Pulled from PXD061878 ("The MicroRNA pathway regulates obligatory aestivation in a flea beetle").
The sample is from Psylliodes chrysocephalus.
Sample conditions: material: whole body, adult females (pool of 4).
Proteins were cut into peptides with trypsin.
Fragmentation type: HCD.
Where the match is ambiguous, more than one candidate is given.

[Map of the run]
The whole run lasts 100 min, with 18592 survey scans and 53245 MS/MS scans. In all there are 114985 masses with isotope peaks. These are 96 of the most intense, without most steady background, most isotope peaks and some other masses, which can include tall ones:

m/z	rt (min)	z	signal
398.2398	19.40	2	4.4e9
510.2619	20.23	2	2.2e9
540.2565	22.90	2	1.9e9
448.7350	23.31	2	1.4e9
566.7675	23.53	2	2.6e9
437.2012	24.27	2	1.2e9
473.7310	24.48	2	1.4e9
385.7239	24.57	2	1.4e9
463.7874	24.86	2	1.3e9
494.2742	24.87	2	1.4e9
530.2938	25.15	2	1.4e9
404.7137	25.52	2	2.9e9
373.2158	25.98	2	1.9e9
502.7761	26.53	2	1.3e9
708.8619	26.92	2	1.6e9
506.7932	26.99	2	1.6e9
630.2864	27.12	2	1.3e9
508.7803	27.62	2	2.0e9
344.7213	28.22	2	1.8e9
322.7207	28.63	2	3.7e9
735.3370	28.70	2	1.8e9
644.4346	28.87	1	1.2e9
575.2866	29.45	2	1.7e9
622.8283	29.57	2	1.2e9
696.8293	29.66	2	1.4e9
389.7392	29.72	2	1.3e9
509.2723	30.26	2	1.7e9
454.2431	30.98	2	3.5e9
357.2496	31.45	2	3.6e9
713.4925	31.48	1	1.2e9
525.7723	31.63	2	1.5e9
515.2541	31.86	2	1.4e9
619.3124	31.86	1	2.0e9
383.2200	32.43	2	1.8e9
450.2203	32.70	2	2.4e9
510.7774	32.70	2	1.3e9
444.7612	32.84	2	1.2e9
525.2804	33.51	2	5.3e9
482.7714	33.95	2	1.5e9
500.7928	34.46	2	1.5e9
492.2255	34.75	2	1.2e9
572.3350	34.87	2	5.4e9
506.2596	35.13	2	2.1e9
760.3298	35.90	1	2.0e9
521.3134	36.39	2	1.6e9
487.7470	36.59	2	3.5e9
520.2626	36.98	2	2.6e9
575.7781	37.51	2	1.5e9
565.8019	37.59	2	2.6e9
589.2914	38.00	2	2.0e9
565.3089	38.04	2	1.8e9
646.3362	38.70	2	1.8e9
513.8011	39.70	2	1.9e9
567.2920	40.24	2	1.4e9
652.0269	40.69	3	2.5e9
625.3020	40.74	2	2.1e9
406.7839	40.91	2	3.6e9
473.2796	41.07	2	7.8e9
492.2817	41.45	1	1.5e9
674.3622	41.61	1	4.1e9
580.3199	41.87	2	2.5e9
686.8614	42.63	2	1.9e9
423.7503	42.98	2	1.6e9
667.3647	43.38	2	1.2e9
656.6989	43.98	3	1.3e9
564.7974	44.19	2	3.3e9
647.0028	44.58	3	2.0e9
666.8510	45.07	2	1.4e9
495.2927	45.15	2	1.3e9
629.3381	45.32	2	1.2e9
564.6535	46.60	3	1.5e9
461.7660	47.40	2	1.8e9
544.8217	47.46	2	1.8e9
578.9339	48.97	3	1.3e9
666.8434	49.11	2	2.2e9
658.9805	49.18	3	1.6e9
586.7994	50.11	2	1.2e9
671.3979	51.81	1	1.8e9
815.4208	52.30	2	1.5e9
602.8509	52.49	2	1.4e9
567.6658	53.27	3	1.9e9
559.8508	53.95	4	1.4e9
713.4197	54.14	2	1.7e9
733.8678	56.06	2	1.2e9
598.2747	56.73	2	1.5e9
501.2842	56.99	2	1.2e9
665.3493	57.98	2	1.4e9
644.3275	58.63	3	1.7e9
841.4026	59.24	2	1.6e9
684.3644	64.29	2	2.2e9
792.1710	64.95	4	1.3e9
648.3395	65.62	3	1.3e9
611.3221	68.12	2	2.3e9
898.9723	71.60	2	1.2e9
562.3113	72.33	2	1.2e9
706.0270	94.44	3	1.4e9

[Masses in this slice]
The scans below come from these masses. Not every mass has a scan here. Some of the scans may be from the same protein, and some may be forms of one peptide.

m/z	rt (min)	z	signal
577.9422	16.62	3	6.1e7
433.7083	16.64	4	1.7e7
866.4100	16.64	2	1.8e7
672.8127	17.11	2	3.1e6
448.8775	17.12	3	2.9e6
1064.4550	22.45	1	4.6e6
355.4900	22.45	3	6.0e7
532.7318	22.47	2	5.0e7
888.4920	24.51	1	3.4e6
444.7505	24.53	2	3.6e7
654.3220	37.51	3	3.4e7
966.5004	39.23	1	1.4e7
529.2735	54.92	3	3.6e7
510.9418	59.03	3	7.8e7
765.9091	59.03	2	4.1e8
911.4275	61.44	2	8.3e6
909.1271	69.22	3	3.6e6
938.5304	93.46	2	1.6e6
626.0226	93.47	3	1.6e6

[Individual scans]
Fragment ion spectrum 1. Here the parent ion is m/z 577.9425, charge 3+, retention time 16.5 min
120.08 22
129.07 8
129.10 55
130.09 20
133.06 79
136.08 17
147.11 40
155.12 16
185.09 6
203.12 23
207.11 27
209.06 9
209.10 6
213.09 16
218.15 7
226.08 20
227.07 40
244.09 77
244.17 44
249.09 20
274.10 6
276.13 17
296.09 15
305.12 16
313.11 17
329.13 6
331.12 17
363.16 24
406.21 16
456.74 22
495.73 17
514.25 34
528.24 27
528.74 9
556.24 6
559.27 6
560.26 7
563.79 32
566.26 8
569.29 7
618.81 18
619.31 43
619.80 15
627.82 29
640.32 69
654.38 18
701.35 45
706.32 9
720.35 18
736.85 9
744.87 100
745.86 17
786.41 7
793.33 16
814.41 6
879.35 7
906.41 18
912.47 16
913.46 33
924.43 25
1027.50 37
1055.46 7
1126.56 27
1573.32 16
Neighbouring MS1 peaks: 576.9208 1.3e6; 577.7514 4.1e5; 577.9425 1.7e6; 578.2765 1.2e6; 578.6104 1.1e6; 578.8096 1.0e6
Putative IDs:
#1 DQSFQVDSGKPHC(+57.02)VK, probability 0.99
Source protein: LIM zinc-binding domain-containing protein (PSYICH_LOCUS11927, A0A9P0CZL9)
Peaks accounted for: 120.08: immonium F; 129.10: y1-H2O; 130.09: y1-NH3; 147.11: y1; 226.08: b2-H2O; 227.07: b2-NH3; 244.09: b2; 276.13: int FQ; 313.11: b3-H2O; 331.12: b3; 363.16: int QSF; 406.21: y3; 456.74: y8 2+; 514.25: y9 2+; 563.79: y10 2+; 618.81: y11-H2O 2+; 619.31: y11-NH3 2+; 627.82: y11 2+; 640.32: y5; 701.35: y12 2+; 744.87: y13 2+; 912.47: y8; 1027.50: y9; 1126.56: y10

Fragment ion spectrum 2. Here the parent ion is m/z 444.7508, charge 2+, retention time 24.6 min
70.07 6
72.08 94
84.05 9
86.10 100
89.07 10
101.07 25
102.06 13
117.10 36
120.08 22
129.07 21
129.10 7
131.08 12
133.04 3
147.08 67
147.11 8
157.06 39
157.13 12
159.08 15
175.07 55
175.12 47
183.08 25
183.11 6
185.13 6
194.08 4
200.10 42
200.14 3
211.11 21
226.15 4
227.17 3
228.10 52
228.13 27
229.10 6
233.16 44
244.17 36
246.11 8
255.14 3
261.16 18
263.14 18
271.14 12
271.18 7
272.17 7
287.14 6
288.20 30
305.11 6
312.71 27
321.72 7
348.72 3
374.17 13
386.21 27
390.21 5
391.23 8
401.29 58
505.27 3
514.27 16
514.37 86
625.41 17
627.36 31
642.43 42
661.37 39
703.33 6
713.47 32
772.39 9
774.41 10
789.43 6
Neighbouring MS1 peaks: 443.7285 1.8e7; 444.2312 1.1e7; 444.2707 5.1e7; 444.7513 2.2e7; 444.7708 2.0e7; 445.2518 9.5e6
Putative IDs:
#1 VQGVNFPK, probability 0.90
Source protein: acylphosphatase (PSYICH_LOCUS2934, A0A9P0G7Z4)
Peaks accounted for: 70.07: immonium P; 72.08: immonium V; 84.05: immonium Q-NH3; 101.07: immonium Q; 120.08: immonium F; 129.10: y1-H2O; 147.11: y1; 200.14: a2; 211.11: b2-NH3; 226.15: y2-H2O; 228.13: b2; 244.17: y2; 391.23: y3; 505.27: y4; 661.37: y6; 772.39: y7-NH3; 789.43: y7
Apparently also in the isolation window: SSAQIILR [z=2] - 175.07: b2; 175.12: y1; 246.11: b3; 288.20: y2; 374.17: b4; 401.29: y3; 514.37: y4; 642.43: y5; 713.47: y6

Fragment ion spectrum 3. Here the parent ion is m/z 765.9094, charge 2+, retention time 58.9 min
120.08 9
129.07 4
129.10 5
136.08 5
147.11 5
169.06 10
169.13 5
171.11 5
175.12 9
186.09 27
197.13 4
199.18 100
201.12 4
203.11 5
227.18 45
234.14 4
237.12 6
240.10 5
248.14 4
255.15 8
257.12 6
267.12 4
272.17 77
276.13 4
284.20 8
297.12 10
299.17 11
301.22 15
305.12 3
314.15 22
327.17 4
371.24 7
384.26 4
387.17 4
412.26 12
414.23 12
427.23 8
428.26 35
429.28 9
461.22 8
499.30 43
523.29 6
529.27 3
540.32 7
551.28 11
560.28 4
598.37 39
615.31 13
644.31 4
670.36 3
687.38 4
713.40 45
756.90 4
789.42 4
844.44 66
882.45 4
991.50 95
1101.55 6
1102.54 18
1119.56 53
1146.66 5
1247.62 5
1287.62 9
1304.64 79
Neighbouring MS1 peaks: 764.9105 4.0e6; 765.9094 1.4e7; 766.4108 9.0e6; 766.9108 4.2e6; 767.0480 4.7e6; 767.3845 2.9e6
Putative IDs:
#1 LIGQQFMDVAGVPR, probability 0.99
Source protein: LIM zinc-binding domain-containing protein (PSYICH_LOCUS11927, A0A9P0CZL9)
Peaks accounted for: 120.08: immonium F; 129.07: int AG; 169.13: int VP-CO; 171.11: int IG; 175.12: y1; 186.09: int GQ; 197.13: int VP; 199.18: a2; 227.18: b2; 248.14: int QF-CO; 255.15: y2-NH3; 257.12: int QQ; 272.17: y2; 276.13: int QF; 284.20: b3; 299.17: int IGQ; 314.15: int GQQ; 371.24: y3; 384.26: a4; 412.26: b4; 427.23: int IGQQ; 428.26: y4; 461.22: int GQQF; 499.30: y5; 523.29: b5-NH3; 540.32: b5; 551.28: y10-H2O 2+; 560.28: y10 2+; 598.37: y6; 615.31: y11-H2O 2+; 644.31: y12-NH3 2+; 670.36: b6-NH3; 687.38: b6; 713.40: y7; 756.90: parent-H2O 2+; 844.44: y8; 991.50: y9; 1101.55: y10-H2O; 1102.54: y10-NH3; 1119.56: y10; 1247.62: y11; 1287.62: y12-NH3; 1304.64: y12

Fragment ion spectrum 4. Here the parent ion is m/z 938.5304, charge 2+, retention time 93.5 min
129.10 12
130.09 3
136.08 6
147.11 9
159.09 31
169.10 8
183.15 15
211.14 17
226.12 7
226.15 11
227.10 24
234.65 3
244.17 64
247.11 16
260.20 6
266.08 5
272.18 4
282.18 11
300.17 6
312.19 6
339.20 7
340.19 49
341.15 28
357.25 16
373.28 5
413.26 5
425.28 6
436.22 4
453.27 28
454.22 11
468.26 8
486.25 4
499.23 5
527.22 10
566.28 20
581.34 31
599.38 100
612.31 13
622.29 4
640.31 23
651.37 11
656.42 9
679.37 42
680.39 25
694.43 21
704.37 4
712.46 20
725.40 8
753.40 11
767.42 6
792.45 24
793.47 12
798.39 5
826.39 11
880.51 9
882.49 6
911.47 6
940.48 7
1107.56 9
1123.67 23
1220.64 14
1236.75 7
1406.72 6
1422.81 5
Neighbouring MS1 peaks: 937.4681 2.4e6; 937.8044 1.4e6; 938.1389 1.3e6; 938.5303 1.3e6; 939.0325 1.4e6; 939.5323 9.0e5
Putative IDs:
#1 LPAGDWLWPAIWLLPK, probability 0.99
Source protein: GH16 domain-containing protein (PSYICH_LOCUS6189, A0A9P0CSH3)
Peaks accounted for: 129.10: y1-H2O; 130.09: y1-NH3; 147.11: y1; 159.09: immonium W; 183.15: a2; 211.14: b2; 226.12: int PAG; 226.15: y2-H2O; 244.17: y2; 282.18: b3; 339.20: b4; 341.15: int PAGD; 357.25: y3; 413.26: int IWL; 436.22: b5-H2O; 454.22: b5; 468.26: int LWPA; 486.25: int WLW; 527.22: int PAGDW; 581.34: int PAIWL; 612.31: a6; 622.29: b6-H2O; 640.31: b6; 656.42: y5; 694.43: int PAIWLL; 725.40: a7; 753.40: b7; 1107.56: b10; 1123.67: y9; 1220.64: b11; 1236.75: y10; 1406.72: b12; 1422.81: y11

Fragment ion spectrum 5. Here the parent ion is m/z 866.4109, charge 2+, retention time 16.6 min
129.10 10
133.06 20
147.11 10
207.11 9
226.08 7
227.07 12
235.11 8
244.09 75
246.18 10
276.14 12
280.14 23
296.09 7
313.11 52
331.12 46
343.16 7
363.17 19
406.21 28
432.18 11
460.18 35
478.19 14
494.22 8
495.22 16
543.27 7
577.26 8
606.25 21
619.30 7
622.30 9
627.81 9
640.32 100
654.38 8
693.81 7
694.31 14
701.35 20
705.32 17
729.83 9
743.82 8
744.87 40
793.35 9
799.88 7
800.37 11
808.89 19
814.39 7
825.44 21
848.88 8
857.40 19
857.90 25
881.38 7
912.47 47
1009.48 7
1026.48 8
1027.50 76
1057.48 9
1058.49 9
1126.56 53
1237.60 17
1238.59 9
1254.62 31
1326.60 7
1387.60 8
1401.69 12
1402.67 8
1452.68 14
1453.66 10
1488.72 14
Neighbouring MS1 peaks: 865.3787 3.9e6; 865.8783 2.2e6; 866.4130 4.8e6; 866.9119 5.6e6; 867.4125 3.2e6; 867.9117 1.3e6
Same neutral mass as scan 1, in a different charge state and at about the same time. Recurring here: scan 1's y3, y5, y8, y9, y10, y11 2+, y12 2+ and y13 2+.
Putative IDs:
#1 DQSFQVDSGKPHC(+57.02)VK, probability 0.99
Source protein: LIM zinc-binding domain-containing protein (PSYICH_LOCUS11927, A0A9P0CZL9)
Peaks accounted for: 129.10: y1-H2O; 147.11: y1; 226.08: b2-H2O; 227.07: b2-NH3; 244.09: b2; 246.18: y2; 276.14: int FQ; 313.11: b3-H2O; 331.12: b3; 343.16: int QVD; 363.17: int QSF; 406.21: y3; 460.18: b4-H2O; 478.19: b4; 494.22: int PHC(+57.02)V; 543.27: y4; 606.25: b5; 619.30: y11-NH3 2+; 627.81: y11 2+; 640.32: y5; 701.35: y12 2+; 705.32: b6; 743.82: b13 2+; 744.87: y13 2+; 793.35: b14 2+; 799.88: y14-H2O 2+; 800.37: y14-NH3 2+; 808.89: y14 2+; 825.44: y7; 857.40: parent-H2O 2+; 857.90: parent-NH3 2+; 912.47: y8; 1009.48: y9-H2O; 1027.50: y9; 1126.56: y10; 1237.60: y11-NH3; 1254.62: y11; 1326.60: b12; 1401.69: y12; 1488.72: y13

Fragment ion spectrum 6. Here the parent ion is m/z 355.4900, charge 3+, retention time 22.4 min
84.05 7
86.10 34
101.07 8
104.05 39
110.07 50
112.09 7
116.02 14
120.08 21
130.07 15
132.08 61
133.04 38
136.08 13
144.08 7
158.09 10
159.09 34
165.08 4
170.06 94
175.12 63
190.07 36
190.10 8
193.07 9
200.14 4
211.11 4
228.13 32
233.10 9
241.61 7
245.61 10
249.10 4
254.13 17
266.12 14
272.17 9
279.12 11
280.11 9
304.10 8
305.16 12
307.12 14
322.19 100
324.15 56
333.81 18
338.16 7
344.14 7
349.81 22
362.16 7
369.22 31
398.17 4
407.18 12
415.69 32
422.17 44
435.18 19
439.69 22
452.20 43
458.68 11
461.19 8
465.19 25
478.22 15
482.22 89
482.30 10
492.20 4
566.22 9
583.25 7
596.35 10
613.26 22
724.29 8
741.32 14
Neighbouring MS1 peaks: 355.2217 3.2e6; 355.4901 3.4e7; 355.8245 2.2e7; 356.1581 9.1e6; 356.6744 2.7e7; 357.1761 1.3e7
Putative IDs:
#1 WHQMC(+57.02)FR, probability 0.99
Source protein: LIM zinc-binding domain-containing protein (PSYICH_LOCUS11927, A0A9P0CZL9)
Peaks accounted for: 84.05: immonium Q-NH3; 101.07: immonium Q; 104.05: immonium M; 110.07: immonium H; 112.09: immonium R-NH3; 120.08: immonium F; 133.04: immonium C(cam); 158.09: y1-NH3; 159.09: immonium W; 175.12: y1; 233.10: y3-NH3 2+; 241.61: y3 2+; 266.12: int HQ; 305.16: y2-NH3; 322.19: y2; 324.15: b2; 349.81: parent-NH3 3+; 435.18: b3-NH3; 439.69: y6 2+; 452.20: b3; 465.19: y3-NH3; 482.22: y3; 566.22: b4-NH3; 583.25: b4; 613.26: y4; 724.29: y5-NH3; 741.32: y5

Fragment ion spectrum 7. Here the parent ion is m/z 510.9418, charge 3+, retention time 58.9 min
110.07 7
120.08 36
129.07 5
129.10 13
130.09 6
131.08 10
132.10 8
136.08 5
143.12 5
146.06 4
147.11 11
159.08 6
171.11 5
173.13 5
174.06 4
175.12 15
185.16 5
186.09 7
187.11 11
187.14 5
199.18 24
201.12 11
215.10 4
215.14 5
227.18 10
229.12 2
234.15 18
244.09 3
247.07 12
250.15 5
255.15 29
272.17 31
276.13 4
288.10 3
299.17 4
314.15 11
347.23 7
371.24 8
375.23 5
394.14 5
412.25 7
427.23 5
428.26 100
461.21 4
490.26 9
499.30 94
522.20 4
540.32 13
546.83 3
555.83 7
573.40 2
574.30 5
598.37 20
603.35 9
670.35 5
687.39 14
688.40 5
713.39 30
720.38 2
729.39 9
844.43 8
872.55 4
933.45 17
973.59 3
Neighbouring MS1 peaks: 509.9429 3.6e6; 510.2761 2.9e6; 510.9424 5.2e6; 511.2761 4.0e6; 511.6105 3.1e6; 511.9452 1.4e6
The same neutral mass as scan 3, in a different charge state and at about the same time. The peaks in common include scan 3's y1, y2, y3, y4, y5, y6, y7 and y8.
Putative IDs:
#1 LIGQQFMDVAGVPR, probability 0.99
Source protein: LIM zinc-binding domain-containing protein (PSYICH_LOCUS11927, A0A9P0CZL9)
Peaks accounted for: 120.08: immonium F; 129.07: int AG; 143.12: int IG-CO; 171.11: int IG; 175.12: y1; 186.09: int GQ; 187.11: int DV-CO; 199.18: a2; 215.10: int DV; 227.18: b2; 247.07: int MD; 250.15: y5 2+; 255.15: y2-NH3; 272.17: y2; 276.13: int QF; 299.17: int IGQ; 314.15: int GQQ; 371.24: y3; 394.14: int FMD; 412.25: b4; 427.23: int IGQQ; 428.26: y4; 461.21: int GQQF; 499.30: y5; 540.32: b5; 598.37: y6; 670.35: b6-NH3; 687.39: b6; 713.39: y7; 844.43: y8; 933.45: b8

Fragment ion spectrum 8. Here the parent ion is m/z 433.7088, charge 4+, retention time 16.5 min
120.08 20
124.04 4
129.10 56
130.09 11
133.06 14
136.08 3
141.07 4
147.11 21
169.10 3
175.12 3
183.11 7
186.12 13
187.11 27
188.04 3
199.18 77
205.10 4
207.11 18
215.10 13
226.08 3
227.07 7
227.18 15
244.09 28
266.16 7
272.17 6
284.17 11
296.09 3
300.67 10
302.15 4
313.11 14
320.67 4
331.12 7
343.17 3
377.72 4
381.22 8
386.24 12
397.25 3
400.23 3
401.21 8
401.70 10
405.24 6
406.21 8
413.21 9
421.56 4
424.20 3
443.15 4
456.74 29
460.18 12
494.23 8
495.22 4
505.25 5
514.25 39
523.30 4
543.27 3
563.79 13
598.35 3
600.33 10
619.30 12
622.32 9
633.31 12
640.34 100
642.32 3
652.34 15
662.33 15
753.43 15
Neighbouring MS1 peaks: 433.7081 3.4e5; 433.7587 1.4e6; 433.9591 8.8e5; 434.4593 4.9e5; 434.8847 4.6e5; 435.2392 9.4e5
Same neutral mass as scan 1, in a different charge state and at about the same time. The peaks in common include scan 1's b2, b3, y1, y3, y8 2+, y9 2+ and y10 2+.
Putative IDs:
#1 DQSFQVDSGKPHC(+57.02)VK, probability 0.99
Source protein: LIM zinc-binding domain-containing protein (PSYICH_LOCUS11927, A0A9P0CZL9)
Peaks accounted for: 120.08: immonium F; 129.10: y1-H2O; 130.09: y1-NH3; 147.11: y1; 186.12: int GK; 187.11: int VD-CO; 215.10: int VD; 226.08: b2-H2O; 227.07: b2-NH3; 244.09: b2; 313.11: b3-H2O; 320.67: y5 2+; 331.12: b3; 343.17: y9 3+; 406.21: y3; 456.74: y8 2+; 460.18: b4-H2O; 505.25: y9-H2O 2+; 514.25: y9 2+; 543.27: y4; 563.79: y10 2+; 619.30: y11-NH3 2+

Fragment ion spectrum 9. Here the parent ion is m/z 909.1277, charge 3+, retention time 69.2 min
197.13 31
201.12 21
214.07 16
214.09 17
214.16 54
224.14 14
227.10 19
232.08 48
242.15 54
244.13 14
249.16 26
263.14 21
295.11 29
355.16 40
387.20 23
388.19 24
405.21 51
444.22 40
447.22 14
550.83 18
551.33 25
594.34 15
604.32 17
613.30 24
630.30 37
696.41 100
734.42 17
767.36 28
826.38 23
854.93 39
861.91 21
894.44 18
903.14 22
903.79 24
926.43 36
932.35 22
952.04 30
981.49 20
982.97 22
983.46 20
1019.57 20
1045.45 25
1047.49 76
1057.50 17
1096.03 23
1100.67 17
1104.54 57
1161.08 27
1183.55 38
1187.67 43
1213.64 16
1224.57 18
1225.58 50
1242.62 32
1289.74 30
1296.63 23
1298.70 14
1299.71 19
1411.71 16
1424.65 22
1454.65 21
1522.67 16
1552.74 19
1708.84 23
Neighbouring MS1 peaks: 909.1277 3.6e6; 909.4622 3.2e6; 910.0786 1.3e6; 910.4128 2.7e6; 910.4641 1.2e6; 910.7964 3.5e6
Putative IDs:
#1 QLYIGNTNIGVQQISDTLHWGPDR, probability 0.99
Source protein: GH16 domain-containing protein (PSYICH_LOCUS6189, A0A9P0CSH3)
Peaks accounted for: 214.16: a2; 224.14: b2-H2O; 242.15: b2; 387.20: y3; 388.19: b3-NH3; 405.21: b3; 444.22: y4; 630.30: y5; 767.36: y6; 854.93: y15 2+; 903.14: parent-H2O 3+; 981.49: y8; 1096.03: y20-NH3 2+; 1104.54: y20 2+; 1161.08: y21 2+; 1183.55: y10; 1242.62: y22 2+; 1296.63: y11; 1552.74: y13; 1708.84: y15

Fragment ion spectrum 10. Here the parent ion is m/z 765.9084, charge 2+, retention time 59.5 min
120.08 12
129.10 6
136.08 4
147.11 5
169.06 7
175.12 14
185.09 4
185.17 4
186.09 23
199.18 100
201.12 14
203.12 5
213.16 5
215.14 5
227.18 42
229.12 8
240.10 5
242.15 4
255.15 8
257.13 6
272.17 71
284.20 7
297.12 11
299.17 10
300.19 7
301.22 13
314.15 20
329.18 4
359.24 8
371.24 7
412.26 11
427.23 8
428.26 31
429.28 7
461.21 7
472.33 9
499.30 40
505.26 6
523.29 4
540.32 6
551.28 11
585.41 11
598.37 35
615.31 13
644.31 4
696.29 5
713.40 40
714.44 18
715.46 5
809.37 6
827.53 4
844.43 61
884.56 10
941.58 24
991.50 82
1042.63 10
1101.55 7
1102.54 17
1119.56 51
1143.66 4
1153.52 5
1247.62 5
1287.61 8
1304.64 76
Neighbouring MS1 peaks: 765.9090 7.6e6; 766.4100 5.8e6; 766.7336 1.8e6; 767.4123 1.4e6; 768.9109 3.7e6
Same neutral mass as scan 7, in a different charge state. Shared peaks include scan 7's y1, y2, y3, y4, y5, y6, y7 and y8.
Putative IDs:
#1 LIGQQFMDVAGVPR, probability 0.99
Source protein: LIM zinc-binding domain-containing protein (PSYICH_LOCUS11927, A0A9P0CZL9)
Peaks accounted for: 120.08: immonium F; 175.12: y1; 186.09: int GQ; 199.18: a2; 227.18: b2; 255.15: y2-NH3; 257.13: int QQ; 272.17: y2; 284.20: b3; 299.17: int IGQ; 314.15: int GQQ; 371.24: y3; 412.26: b4; 427.23: int IGQQ; 428.26: y4; 461.21: int GQQF; 499.30: y5; 523.29: b5-NH3; 540.32: b5; 551.28: y10-H2O 2+; 598.37: y6; 615.31: y11-H2O 2+; 644.31: y12-NH3 2+; 713.40: y7; 844.43: y8; 991.50: y9; 1101.55: y10-H2O; 1102.54: y10-NH3; 1119.56: y10; 1247.62: y11; 1287.61: y12-NH3; 1304.64: y12

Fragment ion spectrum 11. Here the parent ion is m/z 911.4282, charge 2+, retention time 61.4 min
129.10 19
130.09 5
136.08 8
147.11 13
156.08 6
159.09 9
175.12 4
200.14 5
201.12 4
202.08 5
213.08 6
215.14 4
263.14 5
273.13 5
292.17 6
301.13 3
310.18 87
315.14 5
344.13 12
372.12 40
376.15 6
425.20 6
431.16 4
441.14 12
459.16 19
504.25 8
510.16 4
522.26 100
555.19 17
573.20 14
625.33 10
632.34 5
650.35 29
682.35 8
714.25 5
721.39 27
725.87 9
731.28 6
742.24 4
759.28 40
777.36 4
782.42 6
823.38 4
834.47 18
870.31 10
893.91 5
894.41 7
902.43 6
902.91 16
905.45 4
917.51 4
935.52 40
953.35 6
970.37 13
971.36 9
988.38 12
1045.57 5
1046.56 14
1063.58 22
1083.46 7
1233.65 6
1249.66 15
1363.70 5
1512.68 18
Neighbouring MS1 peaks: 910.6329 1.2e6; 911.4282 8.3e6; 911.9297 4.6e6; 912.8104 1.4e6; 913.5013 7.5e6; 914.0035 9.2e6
Putative IDs:
#1 C(+39.99)DLSNWQTLAKPDYK, probability 0.75
Source protein: acylphosphatase (PSYICH_LOCUS2934, A0A9P0G7Z4), if the peptide is right
Peaks accounted for: 129.10: y1-H2O; 130.09: y1-NH3; 136.08: immonium Y; 147.11: y1; 159.09: immonium W; 200.14: int AK; 201.12: int LS; 202.08: int SN; 215.14: int TL; 273.13: int NW-CO; 292.17: y2-H2O; 301.13: int NW; 310.18: y2; 344.13: a3; 372.12: b3; 376.15: int PDY; 425.20: y3; 431.16: a4; 441.14: b4-H2O; 459.16: b4; 504.25: y4-H2O; 522.26: y4; 555.19: b5-H2O; 573.20: b5; 625.33: y10 2+; 632.34: y5-H2O; 650.35: y5; 682.35: y11 2+; 721.39: y6; 725.87: y12 2+; 759.28: b6; 782.42: y13 2+; 834.47: y7; 870.31: b7-NH3; 902.43: parent-H2O 2+; 902.91: parent-NH3 2+; 917.51: y8-H2O; 935.52: y8; 970.37: b8-H2O; 971.36: b8-NH3; 988.38: b8; 1045.57: y9-H2O; 1046.56: y9-NH3; 1063.58: y9; 1083.46: b9-H2O; 1249.66: y10; 1363.70: y11; 1512.68: b13

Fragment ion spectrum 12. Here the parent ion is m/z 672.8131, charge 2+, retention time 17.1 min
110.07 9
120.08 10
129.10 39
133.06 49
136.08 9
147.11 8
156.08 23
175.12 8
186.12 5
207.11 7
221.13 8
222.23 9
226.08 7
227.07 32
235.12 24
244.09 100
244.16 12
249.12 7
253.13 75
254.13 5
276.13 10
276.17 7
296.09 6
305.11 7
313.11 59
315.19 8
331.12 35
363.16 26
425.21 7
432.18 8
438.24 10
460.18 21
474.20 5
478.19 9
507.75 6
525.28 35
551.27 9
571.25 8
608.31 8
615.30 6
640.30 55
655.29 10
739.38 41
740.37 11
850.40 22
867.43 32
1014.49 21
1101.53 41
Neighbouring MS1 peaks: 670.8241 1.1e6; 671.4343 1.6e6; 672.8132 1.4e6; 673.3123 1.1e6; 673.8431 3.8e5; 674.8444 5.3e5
Against scan 1, this peptide measures about 387.19 Da lighter. Recurring here: that scan's b2 and b3. Moved by the same mass, divided by the ion's charge: scan 1's y5 to 253.13 (y2 here), y8 to 525.28 (y5 here), y9 to 640.30 (y6 here), y10 to 739.38 (y7 here), y12 2+ to 507.75 (y9 2+ here).
Putative IDs:
#1 DQSFQVDSGKPH, probability 0.99
Source protein: LIM zinc-binding domain-containing protein (PSYICH_LOCUS11927, A0A9P0CZL9)
Peaks accounted for: 110.07: immonium H; 120.08: immonium F; 156.08: y1; 186.12: int GK; 226.08: b2-H2O; 227.07: b2-NH3; 235.12: y2-H2O; 244.09: b2; 253.13: y2; 276.13: int FQ; 313.11: b3-H2O; 331.12: b3; 363.16: int QSF; 425.21: y8-H2O 2+; 438.24: y4; 460.18: b4-H2O; 478.19: b4; 507.75: y9 2+; 525.28: y5; 551.27: y10 2+; 615.30: y11 2+; 640.30: y6; 739.38: y7; 850.40: y8-NH3; 867.43: y8; 1014.49: y9; 1101.53: y10

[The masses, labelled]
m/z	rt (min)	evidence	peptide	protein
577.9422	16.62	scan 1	DQSFQVDSGKPHC(+57.02)VK	LIM zinc-binding domain-containing protein (A0A9P0CZL9)
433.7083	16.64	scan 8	DQSFQVDSGKPHC(+57.02)VK	LIM zinc-binding domain-containing protein (A0A9P0CZL9)
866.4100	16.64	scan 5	DQSFQVDSGKPHC(+57.02)VK	LIM zinc-binding domain-containing protein (A0A9P0CZL9)
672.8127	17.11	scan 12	DQSFQVDSGKPH	LIM zinc-binding domain-containing protein (A0A9P0CZL9)
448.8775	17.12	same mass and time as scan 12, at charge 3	DQSFQVDSGKPH	LIM zinc-binding domain-containing protein (A0A9P0CZL9)
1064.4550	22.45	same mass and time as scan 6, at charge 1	WHQMC(+57.02)FR	LIM zinc-binding domain-containing protein (A0A9P0CZL9)
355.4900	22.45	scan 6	WHQMC(+57.02)FR	LIM zinc-binding domain-containing protein (A0A9P0CZL9)
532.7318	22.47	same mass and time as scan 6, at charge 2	WHQMC(+57.02)FR	LIM zinc-binding domain-containing protein (A0A9P0CZL9)
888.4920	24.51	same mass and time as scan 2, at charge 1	VQGVNFPK	acylphosphatase (A0A9P0G7Z4)
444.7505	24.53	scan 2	VQGVNFPK	acylphosphatase (A0A9P0G7Z4)
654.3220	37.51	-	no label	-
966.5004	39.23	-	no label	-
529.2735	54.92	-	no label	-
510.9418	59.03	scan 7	LIGQQFMDVAGVPR	LIM zinc-binding domain-containing protein (A0A9P0CZL9)
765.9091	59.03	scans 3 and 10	LIGQQFMDVAGVPR	LIM zinc-binding domain-containing protein (A0A9P0CZL9)
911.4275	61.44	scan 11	C(+39.99)DLSNWQTLAKPDYK (uncertain)	acylphosphatase (A0A9P0G7Z4), if the peptide is right
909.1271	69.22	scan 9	QLYIGNTNIGVQQISDTLHWGPDR	GH16 domain-containing protein (A0A9P0CSH3)
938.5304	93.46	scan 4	LPAGDWLWPAIWLLPK	GH16 domain-containing protein (A0A9P0CSH3)
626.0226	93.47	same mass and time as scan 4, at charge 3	LPAGDWLWPAIWLLPK	GH16 domain-containing protein (A0A9P0CSH3)

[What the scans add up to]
- Scans 1, 3, 5, 6, 7, 8, 10 and 12: 4 peptides of LIM zinc-binding domain-containing protein (PSYICH_LOCUS11927, A0A9P0CZL9). These scans cover residues 113-126, 158-164 and 175-189 of its 190 residues.
- Scans 4 and 9: 2 peptides of GH16 domain-containing protein (PSYICH_LOCUS6189, A0A9P0CSH3). These scans cover residues 158-173 and 196-219 of its 368 residues.